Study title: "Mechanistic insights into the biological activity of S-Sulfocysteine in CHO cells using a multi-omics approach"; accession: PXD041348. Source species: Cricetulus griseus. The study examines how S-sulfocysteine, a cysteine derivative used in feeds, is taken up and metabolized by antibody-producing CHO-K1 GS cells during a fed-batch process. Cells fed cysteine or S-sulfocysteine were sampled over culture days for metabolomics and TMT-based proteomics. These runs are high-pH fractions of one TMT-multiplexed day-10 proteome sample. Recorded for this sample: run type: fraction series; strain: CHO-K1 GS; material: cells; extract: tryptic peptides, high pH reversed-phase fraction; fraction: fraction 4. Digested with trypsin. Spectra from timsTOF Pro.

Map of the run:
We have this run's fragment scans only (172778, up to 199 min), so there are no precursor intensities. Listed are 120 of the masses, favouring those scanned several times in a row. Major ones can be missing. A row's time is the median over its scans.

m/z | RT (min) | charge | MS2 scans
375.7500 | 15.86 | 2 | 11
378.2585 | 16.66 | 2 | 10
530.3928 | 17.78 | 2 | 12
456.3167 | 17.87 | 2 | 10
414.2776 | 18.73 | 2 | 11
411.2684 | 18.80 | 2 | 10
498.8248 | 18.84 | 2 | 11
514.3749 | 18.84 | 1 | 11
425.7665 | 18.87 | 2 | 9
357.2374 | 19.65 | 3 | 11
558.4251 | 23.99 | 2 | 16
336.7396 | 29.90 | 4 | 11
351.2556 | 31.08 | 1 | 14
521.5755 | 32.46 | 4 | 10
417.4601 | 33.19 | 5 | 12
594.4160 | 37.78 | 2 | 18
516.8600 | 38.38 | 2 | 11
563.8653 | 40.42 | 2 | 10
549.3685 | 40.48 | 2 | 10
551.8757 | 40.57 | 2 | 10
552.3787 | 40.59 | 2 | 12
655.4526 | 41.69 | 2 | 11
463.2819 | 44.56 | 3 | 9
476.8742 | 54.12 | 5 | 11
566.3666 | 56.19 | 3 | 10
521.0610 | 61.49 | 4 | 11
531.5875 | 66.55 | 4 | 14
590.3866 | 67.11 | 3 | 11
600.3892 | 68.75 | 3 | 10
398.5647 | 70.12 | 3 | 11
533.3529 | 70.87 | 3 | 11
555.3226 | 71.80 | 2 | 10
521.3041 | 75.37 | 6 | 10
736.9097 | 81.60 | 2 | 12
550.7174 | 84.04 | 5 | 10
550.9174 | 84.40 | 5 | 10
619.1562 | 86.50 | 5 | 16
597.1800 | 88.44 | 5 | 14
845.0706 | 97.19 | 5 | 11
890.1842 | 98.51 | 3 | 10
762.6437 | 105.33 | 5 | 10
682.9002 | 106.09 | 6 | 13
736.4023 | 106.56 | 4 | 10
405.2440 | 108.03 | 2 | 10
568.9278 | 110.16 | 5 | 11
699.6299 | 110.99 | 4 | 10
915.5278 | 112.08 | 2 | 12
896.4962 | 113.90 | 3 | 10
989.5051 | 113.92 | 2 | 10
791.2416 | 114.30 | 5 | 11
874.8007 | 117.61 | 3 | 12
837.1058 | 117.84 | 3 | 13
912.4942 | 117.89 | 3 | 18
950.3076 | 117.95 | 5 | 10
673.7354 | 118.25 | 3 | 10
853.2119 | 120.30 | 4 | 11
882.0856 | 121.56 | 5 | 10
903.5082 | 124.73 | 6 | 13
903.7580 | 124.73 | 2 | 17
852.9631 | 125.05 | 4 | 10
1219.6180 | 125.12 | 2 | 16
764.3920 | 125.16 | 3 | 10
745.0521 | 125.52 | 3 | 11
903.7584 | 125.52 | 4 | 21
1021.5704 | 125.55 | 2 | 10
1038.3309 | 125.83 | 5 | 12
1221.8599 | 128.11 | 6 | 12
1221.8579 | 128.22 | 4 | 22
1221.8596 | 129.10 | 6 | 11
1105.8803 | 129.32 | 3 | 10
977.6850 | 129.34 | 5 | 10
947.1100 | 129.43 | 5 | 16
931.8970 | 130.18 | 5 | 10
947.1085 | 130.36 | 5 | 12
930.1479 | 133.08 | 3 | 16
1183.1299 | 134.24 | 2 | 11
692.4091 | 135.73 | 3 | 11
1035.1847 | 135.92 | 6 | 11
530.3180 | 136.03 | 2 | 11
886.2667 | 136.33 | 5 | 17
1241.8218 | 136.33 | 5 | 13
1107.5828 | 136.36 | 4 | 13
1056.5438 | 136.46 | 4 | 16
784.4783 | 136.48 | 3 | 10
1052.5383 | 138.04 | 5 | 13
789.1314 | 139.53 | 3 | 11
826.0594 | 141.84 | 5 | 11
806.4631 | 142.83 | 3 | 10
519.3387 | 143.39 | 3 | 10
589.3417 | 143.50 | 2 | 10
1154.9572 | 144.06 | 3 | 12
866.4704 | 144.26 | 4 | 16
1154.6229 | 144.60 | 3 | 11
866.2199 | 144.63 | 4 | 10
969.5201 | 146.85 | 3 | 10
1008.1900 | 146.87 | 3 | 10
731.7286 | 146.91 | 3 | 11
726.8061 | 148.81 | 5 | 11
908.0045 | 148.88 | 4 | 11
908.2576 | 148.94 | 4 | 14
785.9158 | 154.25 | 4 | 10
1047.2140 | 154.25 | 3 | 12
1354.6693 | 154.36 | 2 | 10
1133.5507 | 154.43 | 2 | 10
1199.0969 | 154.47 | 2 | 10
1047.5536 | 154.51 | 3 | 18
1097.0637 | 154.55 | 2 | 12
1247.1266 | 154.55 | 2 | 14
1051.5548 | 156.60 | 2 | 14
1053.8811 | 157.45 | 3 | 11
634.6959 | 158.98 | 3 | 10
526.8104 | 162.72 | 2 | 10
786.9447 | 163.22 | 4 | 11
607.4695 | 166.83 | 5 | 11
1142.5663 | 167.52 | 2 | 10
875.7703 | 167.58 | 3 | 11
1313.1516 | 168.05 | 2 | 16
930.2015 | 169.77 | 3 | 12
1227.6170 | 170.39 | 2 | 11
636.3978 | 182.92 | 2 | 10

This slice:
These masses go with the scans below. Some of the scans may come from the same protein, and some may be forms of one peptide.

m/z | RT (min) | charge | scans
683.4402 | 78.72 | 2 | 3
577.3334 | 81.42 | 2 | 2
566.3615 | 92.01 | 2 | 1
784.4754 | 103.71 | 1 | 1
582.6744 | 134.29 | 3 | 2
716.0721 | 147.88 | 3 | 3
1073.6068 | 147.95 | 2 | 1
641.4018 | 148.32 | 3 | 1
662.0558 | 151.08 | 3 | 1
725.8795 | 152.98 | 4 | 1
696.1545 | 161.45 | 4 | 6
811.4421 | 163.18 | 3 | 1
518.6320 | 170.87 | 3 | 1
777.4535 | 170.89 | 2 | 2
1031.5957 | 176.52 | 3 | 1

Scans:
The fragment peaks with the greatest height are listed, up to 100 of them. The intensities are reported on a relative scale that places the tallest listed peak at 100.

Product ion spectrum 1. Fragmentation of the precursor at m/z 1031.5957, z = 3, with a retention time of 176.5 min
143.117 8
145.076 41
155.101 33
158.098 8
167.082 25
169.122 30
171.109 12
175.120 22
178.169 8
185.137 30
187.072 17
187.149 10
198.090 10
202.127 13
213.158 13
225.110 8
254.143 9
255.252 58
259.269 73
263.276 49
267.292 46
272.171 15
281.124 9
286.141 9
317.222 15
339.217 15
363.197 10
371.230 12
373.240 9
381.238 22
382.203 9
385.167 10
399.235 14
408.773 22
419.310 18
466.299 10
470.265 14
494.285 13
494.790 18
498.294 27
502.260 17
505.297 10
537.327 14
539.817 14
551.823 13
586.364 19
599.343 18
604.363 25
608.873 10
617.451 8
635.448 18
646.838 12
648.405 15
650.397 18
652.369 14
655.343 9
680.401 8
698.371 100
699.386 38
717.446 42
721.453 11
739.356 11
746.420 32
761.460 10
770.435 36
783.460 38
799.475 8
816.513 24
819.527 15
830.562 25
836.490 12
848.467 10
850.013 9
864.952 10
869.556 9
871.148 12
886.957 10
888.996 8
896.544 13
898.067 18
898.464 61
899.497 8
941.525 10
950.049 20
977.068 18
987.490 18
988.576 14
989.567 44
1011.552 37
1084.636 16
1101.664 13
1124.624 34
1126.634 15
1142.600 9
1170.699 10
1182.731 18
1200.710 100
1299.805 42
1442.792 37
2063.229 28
Peptide matches:
* [TMTpro]-LGELVDGLVVPSTLVTAILEAPVTEPR, 99%
Protein: Vacuolar protein sorting-associated protein 52 homolog (Vps52, A0A8C2M3P1)
Assigned peaks:
175.120 → y1
272.171 → y2
286.141 → int(DGL)
498.294 → int(PSTLV)
502.260 → y4
599.343 → int(PSTLVT)
604.363 → b3
698.371 → y6
717.446 → b4
746.420 → y14-17^2
816.513 → b5
888.996 → y17-17^2
898.464 → y8
988.576 → b7
1011.552 → y9
1101.664 → b8
1124.624 → y10
1200.710 → b9
1299.805 → b10

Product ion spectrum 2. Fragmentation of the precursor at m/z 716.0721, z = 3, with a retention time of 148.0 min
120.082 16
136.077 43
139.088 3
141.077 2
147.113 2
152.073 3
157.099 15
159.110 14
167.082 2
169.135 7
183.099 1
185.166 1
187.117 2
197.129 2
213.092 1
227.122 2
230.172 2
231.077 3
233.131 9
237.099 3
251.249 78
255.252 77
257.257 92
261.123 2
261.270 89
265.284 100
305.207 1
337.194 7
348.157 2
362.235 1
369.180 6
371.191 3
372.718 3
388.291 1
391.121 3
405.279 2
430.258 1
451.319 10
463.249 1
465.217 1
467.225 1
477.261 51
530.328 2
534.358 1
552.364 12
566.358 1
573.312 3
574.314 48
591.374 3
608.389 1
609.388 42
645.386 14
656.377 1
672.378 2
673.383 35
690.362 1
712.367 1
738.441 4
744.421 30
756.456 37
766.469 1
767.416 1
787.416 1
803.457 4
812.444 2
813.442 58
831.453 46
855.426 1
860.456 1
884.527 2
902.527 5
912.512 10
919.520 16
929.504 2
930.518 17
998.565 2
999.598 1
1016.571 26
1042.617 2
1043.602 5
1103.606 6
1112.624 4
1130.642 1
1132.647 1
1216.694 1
Peptide matches:
* [TMTpro]-GDPVASVLSPYFGTK[TMTpro], 99%
Protein: Multiple inositol polyphosphate phosphatase 1 (Minpp1, A0A8C2M948)
Assigned peaks:
120.082 → F immonium
136.077 → Y immonium
169.135 → int(PV-28)
197.129 → int(PV)
261.123 → int(PY)
348.157 → int(SPY)
362.235 → b1
451.319 → y1
477.261 → b2
534.358 → y2-18
552.364 → y2
574.314 → b3
591.374 → y3-18
609.388 → y3
645.386 → a4
673.383 → b4
738.441 → y4-18
744.421 → b5
756.456 → y4
803.457 → a6
813.442 → b6-18
831.453 → b6
902.527 → a7
912.512 → b7-18
919.520 → y5
930.518 → b7
998.565 → y6-18
1016.571 → y6
1043.602 → b8
1103.606 → y7
1112.624 → b9-18
1130.642 → b9
1216.694 → y8

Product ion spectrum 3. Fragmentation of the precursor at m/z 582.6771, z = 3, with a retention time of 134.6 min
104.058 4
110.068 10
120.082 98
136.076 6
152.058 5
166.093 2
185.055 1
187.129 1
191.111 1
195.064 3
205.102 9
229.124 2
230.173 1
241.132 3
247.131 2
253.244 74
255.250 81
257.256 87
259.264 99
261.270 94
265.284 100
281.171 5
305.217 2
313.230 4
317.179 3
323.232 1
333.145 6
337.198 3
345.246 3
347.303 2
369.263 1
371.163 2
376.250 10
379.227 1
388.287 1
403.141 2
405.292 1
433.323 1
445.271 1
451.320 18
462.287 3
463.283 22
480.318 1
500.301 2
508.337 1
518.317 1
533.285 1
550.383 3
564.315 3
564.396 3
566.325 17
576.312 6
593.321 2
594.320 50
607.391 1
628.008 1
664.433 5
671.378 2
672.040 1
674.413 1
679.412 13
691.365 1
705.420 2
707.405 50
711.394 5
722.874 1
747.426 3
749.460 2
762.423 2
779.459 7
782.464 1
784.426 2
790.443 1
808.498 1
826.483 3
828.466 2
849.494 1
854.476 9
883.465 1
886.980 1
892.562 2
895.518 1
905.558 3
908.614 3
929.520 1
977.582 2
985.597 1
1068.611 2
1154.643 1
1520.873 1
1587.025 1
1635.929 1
Peptide matches:
* [TMTpro]-ASMLFLDNVK[TMTpro], 99%
Protein: Family with sequence similarity 151, member B (Fam151b, G3HXB0)
Assigned peaks:
120.082 → F immonium
376.250 → b1
445.271 → b2-18
451.320 → y1
463.283 → b2
550.383 → y2
566.325 → a3
576.312 → b3-18
594.320 → b3
664.433 → y3
679.412 → a4
707.405 → b4
762.423 → y4-17
779.459 → y4
826.483 → a5
854.476 → b5

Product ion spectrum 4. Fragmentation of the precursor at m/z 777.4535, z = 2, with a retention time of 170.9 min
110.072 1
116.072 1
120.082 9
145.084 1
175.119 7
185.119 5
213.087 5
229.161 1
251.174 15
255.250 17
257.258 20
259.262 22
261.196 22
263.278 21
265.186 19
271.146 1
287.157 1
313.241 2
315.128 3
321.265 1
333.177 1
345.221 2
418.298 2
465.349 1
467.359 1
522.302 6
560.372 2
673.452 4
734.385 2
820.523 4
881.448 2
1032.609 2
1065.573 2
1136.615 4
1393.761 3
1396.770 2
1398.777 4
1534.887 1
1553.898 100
Peptide matches:
* [TMTpro]-LAALFPDLFSR, 90%
Protein: Multiple inositol polyphosphate phosphatase 1 (Minpp1, A0A8C2M948)
Assigned peaks:
120.082 → F immonium
175.119 → y1
418.298 → b1
522.302 → y4
560.372 → b3
673.452 → b4
734.385 → y6
820.523 → b5
881.448 → y7
1032.609 → b7
1065.573 → y9
1136.615 → y10
1553.898 → prec

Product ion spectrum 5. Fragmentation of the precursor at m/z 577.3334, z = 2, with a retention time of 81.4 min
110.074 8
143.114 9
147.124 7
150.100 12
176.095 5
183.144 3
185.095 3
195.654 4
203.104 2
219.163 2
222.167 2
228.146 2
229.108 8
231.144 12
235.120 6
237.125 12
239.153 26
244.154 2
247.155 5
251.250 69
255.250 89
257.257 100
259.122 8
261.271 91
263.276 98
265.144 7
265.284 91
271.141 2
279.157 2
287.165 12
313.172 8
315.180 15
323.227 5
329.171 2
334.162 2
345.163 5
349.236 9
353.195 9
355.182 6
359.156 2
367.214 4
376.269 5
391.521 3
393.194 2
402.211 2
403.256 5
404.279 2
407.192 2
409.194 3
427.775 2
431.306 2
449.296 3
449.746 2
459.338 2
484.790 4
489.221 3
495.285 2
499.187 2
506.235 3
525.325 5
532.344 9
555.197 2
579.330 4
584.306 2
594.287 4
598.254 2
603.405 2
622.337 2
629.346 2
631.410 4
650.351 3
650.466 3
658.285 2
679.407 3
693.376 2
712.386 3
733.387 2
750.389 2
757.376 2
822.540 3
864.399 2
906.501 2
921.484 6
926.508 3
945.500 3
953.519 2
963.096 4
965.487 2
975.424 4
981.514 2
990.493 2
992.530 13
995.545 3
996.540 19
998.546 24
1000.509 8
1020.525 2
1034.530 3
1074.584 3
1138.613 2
Peptide matches:
* [TMTpro]-VGAVFGGSR, 90%
Protein: 3-oxoacyl-[acyl-carrier-protein] reductase (Cbr4, G3H3B9)
Assigned peaks:
404.279 → b1
506.235 → y5-17
532.344 → b3
622.337 → y6
631.410 → b4
693.376 → y7
750.389 → y8

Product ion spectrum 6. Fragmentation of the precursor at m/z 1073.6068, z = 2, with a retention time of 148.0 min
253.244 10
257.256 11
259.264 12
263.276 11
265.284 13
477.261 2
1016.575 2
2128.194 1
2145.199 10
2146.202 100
Peptide matches:
* [TMTpro]-GDPVASVLSPYFGTK[TMTpro], 60%
* something unlisted, 40%
Protein: Multiple inositol polyphosphate phosphatase 1 (Minpp1, A0A8C2M948), if the peptide is right
Assigned peaks:
477.261 → b2
1016.575 → y6
2146.202 → prec

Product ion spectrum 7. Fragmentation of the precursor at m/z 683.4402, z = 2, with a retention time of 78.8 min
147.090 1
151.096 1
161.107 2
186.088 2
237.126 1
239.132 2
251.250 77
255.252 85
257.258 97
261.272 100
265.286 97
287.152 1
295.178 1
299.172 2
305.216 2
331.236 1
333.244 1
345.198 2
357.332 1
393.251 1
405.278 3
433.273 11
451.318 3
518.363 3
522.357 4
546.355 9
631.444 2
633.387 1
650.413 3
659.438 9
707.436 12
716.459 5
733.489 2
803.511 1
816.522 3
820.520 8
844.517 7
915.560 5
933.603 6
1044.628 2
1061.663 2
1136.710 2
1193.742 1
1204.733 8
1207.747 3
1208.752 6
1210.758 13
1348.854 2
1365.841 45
Peptide matches:
* [TMTpro]-QILGQAK[TMTpro], 90%
Protein: Cytochrome c oxidase subunit NDUFA4 (Ndufa4, A0A3L7IK36)
Assigned peaks:
305.216 → cleaved tag
405.278 → a1
433.273 → b1
451.318 → y1
518.363 → a2
522.357 → y2
546.355 → b2
631.444 → a3
633.387 → y3-17
650.413 → y3
659.438 → b3
707.436 → y4
716.459 → b4
816.522 → a5
820.520 → y5
844.517 → b5
915.560 → b6
933.603 → y6

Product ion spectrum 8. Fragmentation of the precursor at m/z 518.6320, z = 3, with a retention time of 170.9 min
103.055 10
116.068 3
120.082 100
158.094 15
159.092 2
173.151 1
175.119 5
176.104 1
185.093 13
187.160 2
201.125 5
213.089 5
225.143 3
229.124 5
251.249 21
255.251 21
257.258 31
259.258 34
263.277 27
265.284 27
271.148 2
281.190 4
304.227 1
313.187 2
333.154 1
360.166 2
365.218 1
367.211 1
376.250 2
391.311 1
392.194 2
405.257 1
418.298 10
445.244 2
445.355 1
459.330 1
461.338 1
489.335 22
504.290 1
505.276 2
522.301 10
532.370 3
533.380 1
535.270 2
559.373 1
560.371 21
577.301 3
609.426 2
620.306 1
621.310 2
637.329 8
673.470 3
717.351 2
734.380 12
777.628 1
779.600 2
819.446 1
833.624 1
Same neutral mass as scan 4, at another charge and at about the same time. Recurring here: scan 4's b1, b3, y1, y4 and y6.
Peptide matches:
* [TMTpro]-LAALFPDLFSR, 90%
Protein: Multiple inositol polyphosphate phosphatase 1 (Minpp1, A0A8C2M948)
Assigned peaks:
120.082 → F immonium
158.094 → y1-17
175.119 → y1
392.194 → y3-17
418.298 → b1
461.338 → a2
489.335 → b2
504.290 → y4-18
505.276 → y4-17
522.301 → y4
532.370 → a3
560.371 → b3
620.306 → y5-17
637.329 → y5
717.351 → y6-17
734.380 → y6

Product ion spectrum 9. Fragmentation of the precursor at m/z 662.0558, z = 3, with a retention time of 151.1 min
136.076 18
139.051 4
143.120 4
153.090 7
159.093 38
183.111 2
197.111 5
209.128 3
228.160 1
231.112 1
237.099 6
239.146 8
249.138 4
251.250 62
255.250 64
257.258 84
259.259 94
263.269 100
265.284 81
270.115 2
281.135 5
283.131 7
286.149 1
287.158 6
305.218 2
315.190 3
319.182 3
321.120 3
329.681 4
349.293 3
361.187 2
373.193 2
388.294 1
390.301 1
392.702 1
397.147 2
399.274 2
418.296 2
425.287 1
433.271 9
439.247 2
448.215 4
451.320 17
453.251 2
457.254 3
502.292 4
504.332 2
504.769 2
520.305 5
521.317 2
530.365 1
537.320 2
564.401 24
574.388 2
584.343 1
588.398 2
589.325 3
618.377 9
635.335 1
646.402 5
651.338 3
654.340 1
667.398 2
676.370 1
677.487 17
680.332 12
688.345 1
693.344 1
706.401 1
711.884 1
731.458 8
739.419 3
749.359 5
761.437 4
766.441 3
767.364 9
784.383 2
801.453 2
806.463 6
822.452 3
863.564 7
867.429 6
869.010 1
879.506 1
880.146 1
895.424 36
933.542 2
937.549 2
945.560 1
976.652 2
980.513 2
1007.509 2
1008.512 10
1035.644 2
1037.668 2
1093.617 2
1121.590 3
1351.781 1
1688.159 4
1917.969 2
Peptide matches:
* [TMTpro]-QSC[Carbamidomethyl]SQLLWLLK[TMTpro], 99%
Protein: Family with sequence similarity 151, member B (Fam151b, G3HXB0)
Assigned peaks:
159.093 → W immonium
433.271 → b1
451.320 → y1
502.292 → b2-18
520.305 → b2
564.401 → y2
677.487 → y3
680.332 → b3
749.359 → b4-18
767.364 → b4
863.564 → y4
867.429 → a5
895.424 → b5
976.652 → y5
980.513 → a6
1008.512 → b6
1121.590 → b7

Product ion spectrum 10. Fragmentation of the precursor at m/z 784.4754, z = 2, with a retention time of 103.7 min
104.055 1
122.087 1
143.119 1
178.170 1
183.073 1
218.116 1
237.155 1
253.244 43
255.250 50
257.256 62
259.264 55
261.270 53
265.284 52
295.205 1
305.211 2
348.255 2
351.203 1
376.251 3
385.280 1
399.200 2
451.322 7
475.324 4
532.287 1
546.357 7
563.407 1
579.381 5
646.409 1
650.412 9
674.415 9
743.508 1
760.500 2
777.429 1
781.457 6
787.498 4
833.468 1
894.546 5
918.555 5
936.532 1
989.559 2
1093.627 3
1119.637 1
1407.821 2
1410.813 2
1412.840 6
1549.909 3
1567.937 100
Peptide matches:
* [TMTpro]-AVAQLMAQK[TMTpro], 90%
Protein: 3-oxoacyl-[acyl-carrier-protein] reductase (Cbr4, G3H3B9)
Assigned peaks:
104.055 → M immonium
348.255 → a1
376.251 → b1
451.322 → y1
475.324 → b2
546.357 → b3
579.381 → y2
650.412 → y3
674.415 → b4
781.457 → y4
787.498 → b5
894.546 → y5
918.555 → b6
989.559 → b7
1093.627 → y7

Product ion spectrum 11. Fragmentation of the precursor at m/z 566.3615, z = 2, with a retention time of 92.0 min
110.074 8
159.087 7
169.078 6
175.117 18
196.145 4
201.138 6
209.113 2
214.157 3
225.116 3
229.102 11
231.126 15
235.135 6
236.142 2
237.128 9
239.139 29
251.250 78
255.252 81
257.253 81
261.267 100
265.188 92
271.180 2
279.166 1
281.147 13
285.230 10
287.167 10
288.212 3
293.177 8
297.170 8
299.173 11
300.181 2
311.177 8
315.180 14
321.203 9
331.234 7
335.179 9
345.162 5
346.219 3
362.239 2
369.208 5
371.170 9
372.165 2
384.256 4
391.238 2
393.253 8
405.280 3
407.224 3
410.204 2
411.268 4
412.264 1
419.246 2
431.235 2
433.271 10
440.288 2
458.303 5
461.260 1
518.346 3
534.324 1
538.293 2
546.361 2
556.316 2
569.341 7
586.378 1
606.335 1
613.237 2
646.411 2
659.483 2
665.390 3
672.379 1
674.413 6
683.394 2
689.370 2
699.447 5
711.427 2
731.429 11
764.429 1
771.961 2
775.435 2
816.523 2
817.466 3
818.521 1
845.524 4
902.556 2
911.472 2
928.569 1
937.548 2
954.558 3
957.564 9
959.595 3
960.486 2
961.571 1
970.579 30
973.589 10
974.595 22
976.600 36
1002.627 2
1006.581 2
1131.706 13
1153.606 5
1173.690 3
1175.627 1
Peptide matches:
* [TMTpro]-QLQGLLR, 90%
Protein: Multiple inositol polyphosphate phosphatase 1 (Minpp1, A0A8C2M948)
Assigned peaks:
175.117 → y1
271.180 → y2-17
384.256 → y3-17
405.280 → a1
433.271 → b1
458.303 → y4
546.361 → b2
569.341 → y5-17
586.378 → y5
646.411 → a3
674.413 → b3
699.447 → y6
731.429 → b4
1131.706 → prec

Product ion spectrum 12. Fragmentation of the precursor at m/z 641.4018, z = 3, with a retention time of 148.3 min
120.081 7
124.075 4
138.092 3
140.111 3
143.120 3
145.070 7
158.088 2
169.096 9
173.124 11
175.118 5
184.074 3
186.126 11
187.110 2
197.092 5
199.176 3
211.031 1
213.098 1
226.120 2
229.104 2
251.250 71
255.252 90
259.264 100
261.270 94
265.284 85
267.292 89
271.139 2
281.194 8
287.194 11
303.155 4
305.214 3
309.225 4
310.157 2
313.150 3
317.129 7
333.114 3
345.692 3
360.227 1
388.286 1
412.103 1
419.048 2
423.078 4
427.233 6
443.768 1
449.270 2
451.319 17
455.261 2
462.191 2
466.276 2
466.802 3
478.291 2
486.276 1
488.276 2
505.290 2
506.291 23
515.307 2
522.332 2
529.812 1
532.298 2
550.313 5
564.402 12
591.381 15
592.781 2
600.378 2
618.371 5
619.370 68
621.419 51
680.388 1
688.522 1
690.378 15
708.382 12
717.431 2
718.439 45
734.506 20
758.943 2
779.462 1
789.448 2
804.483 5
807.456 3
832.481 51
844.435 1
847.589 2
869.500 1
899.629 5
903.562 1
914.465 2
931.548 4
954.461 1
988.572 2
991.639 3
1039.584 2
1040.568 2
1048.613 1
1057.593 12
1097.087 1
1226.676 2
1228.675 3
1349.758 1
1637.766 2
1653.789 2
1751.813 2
Peptide matches:
* [TMTpro]-GGSIVNVGSIIGLK[TMTpro], 99%
Protein: 3-oxoacyl-[acyl-carrier-protein] reductase (Cbr4, G3H3B9)
Assigned peaks:
271.139 → int(NVG)
305.214 → cleaved tag
451.319 → y1
478.291 → a3
488.276 → b3-18
506.291 → b3
564.402 → y2
619.370 → b4
621.419 → y3
718.439 → b5
734.506 → y4
804.483 → a6
832.481 → b6
847.589 → y5
931.548 → b7
988.572 → b8
991.639 → y7
1057.593 → b9-18

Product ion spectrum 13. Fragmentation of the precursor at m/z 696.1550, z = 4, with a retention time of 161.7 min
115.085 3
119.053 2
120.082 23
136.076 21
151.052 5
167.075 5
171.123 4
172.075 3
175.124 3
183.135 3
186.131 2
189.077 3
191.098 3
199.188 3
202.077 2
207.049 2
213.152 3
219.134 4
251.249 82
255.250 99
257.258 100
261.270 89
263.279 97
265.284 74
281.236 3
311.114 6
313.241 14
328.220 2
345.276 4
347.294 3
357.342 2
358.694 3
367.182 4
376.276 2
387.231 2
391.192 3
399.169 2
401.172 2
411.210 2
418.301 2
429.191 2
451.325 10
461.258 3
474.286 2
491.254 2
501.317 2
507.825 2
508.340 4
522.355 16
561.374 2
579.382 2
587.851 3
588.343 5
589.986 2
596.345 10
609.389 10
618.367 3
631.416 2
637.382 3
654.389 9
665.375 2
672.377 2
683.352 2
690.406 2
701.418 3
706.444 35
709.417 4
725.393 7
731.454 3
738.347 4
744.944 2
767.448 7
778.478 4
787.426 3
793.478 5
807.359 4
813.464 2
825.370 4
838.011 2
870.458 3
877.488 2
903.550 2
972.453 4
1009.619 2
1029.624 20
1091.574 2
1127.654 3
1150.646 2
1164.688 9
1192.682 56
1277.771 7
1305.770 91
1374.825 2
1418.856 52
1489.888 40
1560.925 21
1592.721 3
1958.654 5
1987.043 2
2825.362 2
Peptide matches:
* [TMTpro]-VGAVFGGSRGIGRAVAQLMAQK[TMTpro], 60%
* [TMTpro]-QYAEVLSRIFK[TMTpro]NSEGK[TMTpro], 5%
* something unlisted, 35%
Protein: 3-oxoacyl-[acyl-carrier-protein] reductase (Cbr4, G3H3B9), if the peptide is right
Assigned peaks (top candidate):
120.082 → F immonium
451.325 → y1
561.374 → y2-18
579.382 → y2
588.343 → y8-17^2
631.416 → b4
778.478 → b5
1164.688 → a10
1192.682 → b10
1277.771 → a11
1305.770 → b11

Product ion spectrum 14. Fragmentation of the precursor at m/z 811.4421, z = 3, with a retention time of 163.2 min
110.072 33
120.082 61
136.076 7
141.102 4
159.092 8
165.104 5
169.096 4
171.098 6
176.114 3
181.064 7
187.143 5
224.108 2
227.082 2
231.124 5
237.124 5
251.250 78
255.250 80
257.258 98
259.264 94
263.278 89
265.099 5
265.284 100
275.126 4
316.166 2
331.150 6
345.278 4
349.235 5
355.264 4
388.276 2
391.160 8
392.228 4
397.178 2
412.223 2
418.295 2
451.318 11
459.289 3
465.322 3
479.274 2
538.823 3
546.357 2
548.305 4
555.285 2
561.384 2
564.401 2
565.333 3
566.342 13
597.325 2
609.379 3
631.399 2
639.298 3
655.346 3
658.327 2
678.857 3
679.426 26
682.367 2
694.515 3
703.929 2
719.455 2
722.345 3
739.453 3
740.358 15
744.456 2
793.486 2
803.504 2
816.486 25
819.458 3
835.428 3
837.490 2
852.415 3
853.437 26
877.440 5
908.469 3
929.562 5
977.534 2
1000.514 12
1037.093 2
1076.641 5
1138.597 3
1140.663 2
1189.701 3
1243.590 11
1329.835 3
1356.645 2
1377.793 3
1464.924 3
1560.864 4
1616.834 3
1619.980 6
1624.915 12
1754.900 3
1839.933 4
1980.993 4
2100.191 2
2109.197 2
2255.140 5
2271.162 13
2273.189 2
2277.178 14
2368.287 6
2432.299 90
Peptide matches:
* [TMTpro]-SSC[Carbamidomethyl]TLFQDIFLHLDK[TMTpro], 99%
Protein: Multiple inositol polyphosphate phosphatase 1 (Minpp1, A0A8C2M948)
Assigned peaks:
110.072 → H immonium
120.082 → F immonium
391.160 → int(FQD)
451.318 → y1
479.274 → b2
538.823 → y6^2
566.342 → y2
639.298 → b3
679.426 → y3
722.345 → b4-18
740.358 → b4
816.486 → y4
835.428 → b5-18
853.437 → b5
877.440 → b12^2
929.562 → y5
977.534 → y13^2
1000.514 → b6
1076.641 → y6
1243.590 → b8
1616.834 → b11
2432.299 → prec

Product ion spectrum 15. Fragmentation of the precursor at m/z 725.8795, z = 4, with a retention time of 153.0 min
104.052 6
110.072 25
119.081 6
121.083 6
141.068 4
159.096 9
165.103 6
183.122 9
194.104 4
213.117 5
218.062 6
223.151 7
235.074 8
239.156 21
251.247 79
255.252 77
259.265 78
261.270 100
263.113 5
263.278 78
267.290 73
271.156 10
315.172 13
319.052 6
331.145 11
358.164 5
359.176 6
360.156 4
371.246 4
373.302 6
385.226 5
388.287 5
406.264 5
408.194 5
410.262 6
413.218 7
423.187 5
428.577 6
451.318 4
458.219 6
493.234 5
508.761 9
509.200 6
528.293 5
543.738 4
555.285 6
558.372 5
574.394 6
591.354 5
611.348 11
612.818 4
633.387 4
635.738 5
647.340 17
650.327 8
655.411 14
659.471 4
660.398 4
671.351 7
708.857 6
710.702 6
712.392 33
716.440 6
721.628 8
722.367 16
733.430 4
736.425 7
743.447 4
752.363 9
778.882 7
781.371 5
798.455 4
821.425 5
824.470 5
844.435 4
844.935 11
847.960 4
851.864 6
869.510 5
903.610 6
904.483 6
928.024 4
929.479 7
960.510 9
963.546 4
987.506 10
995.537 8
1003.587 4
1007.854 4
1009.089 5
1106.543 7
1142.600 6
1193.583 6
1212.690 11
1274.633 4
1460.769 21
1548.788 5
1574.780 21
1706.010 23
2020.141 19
Peptide matches:
* [TMTpro]-TEDMISQLHTNLLGSMLTC[Carbamidomethyl]K[TMTpro], 99%
Protein: 3-oxoacyl-[acyl-carrier-protein] reductase (Cbr4, G3H3B9)
Assigned peaks:
104.052 → M immonium
110.072 → H immonium
406.264 → b1
451.318 → y1
611.348 → y2
650.327 → b3
671.351 → b9-18^2
712.392 → y3
721.628 → prec-17^4
722.367 → b10-17^2
778.882 → b11-18^2
781.371 → b4
844.435 → b12^2
929.479 → b14^2
960.510 → y14^2
995.537 → y15-17^2
1574.780 → b11

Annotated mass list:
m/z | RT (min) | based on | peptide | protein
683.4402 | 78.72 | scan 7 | [TMTpro]-QILGQAK[TMTpro] | Ndufa4
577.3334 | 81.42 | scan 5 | [TMTpro]-VGAVFGGSR | Cbr4
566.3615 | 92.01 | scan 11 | [TMTpro]-QLQGLLR | Minpp1
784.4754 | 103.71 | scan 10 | [TMTpro]-AVAQLMAQK[TMTpro] | Cbr4
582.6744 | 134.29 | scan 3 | [TMTpro]-ASMLFLDNVK[TMTpro] | Fam151b
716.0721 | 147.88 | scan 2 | [TMTpro]-GDPVASVLSPYFGTK[TMTpro] | Minpp1
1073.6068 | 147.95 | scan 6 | [TMTpro]-GDPVASVLSPYFGTK[TMTpro] (uncertain) | Minpp1, if the peptide is right
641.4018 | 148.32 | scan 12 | [TMTpro]-GGSIVNVGSIIGLK[TMTpro] | Cbr4
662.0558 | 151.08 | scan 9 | [TMTpro]-QSC[Carbamidomethyl]SQLLWLLK[TMTpro] | Fam151b
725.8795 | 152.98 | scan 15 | [TMTpro]-TEDMISQLHTNLLGSMLTC[Carbamidomethyl]K[TMTpro] | Cbr4
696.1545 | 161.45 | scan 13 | [TMTpro]-VGAVFGGSRGIGRAVAQLMAQK[TMTpro] (uncertain) | Cbr4, if the peptide is right
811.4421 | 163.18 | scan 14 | [TMTpro]-SSC[Carbamidomethyl]TLFQDIFLHLDK[TMTpro] | Minpp1
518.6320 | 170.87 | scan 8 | [TMTpro]-LAALFPDLFSR | Minpp1
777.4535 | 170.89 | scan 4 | [TMTpro]-LAALFPDLFSR | Minpp1
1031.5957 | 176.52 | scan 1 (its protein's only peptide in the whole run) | [TMTpro]-LGELVDGLVVPSTLVTAILEAPVTEPR | Vps52 (rests on one peptide)

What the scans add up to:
- Scans 2, 4, 8, 11 and 14: 4 peptides of Multiple inositol polyphosphate phosphatase 1 (Minpp1, A0A8C2M948). These scans cover residues 36-50, 104-110, 155-165 and 329-343 of its 481 residues. Scan 6 may belong here too.
- Scans 3 and 9: 2 peptides of Family with sequence similarity 151, member B (Fam151b, G3HXB0). These scans cover residues 112-121 and 210-220 of its 272 residues.
- Scans 5, 10, 12 and 15: 4 peptides of 3-oxoacyl-[acyl-carrier-protein] reductase (Cbr4, G3H3B9). These scans cover residues 4-12, 17-25, 97-116 and 126-139 of its 236 residues. Scan 13 may belong here too.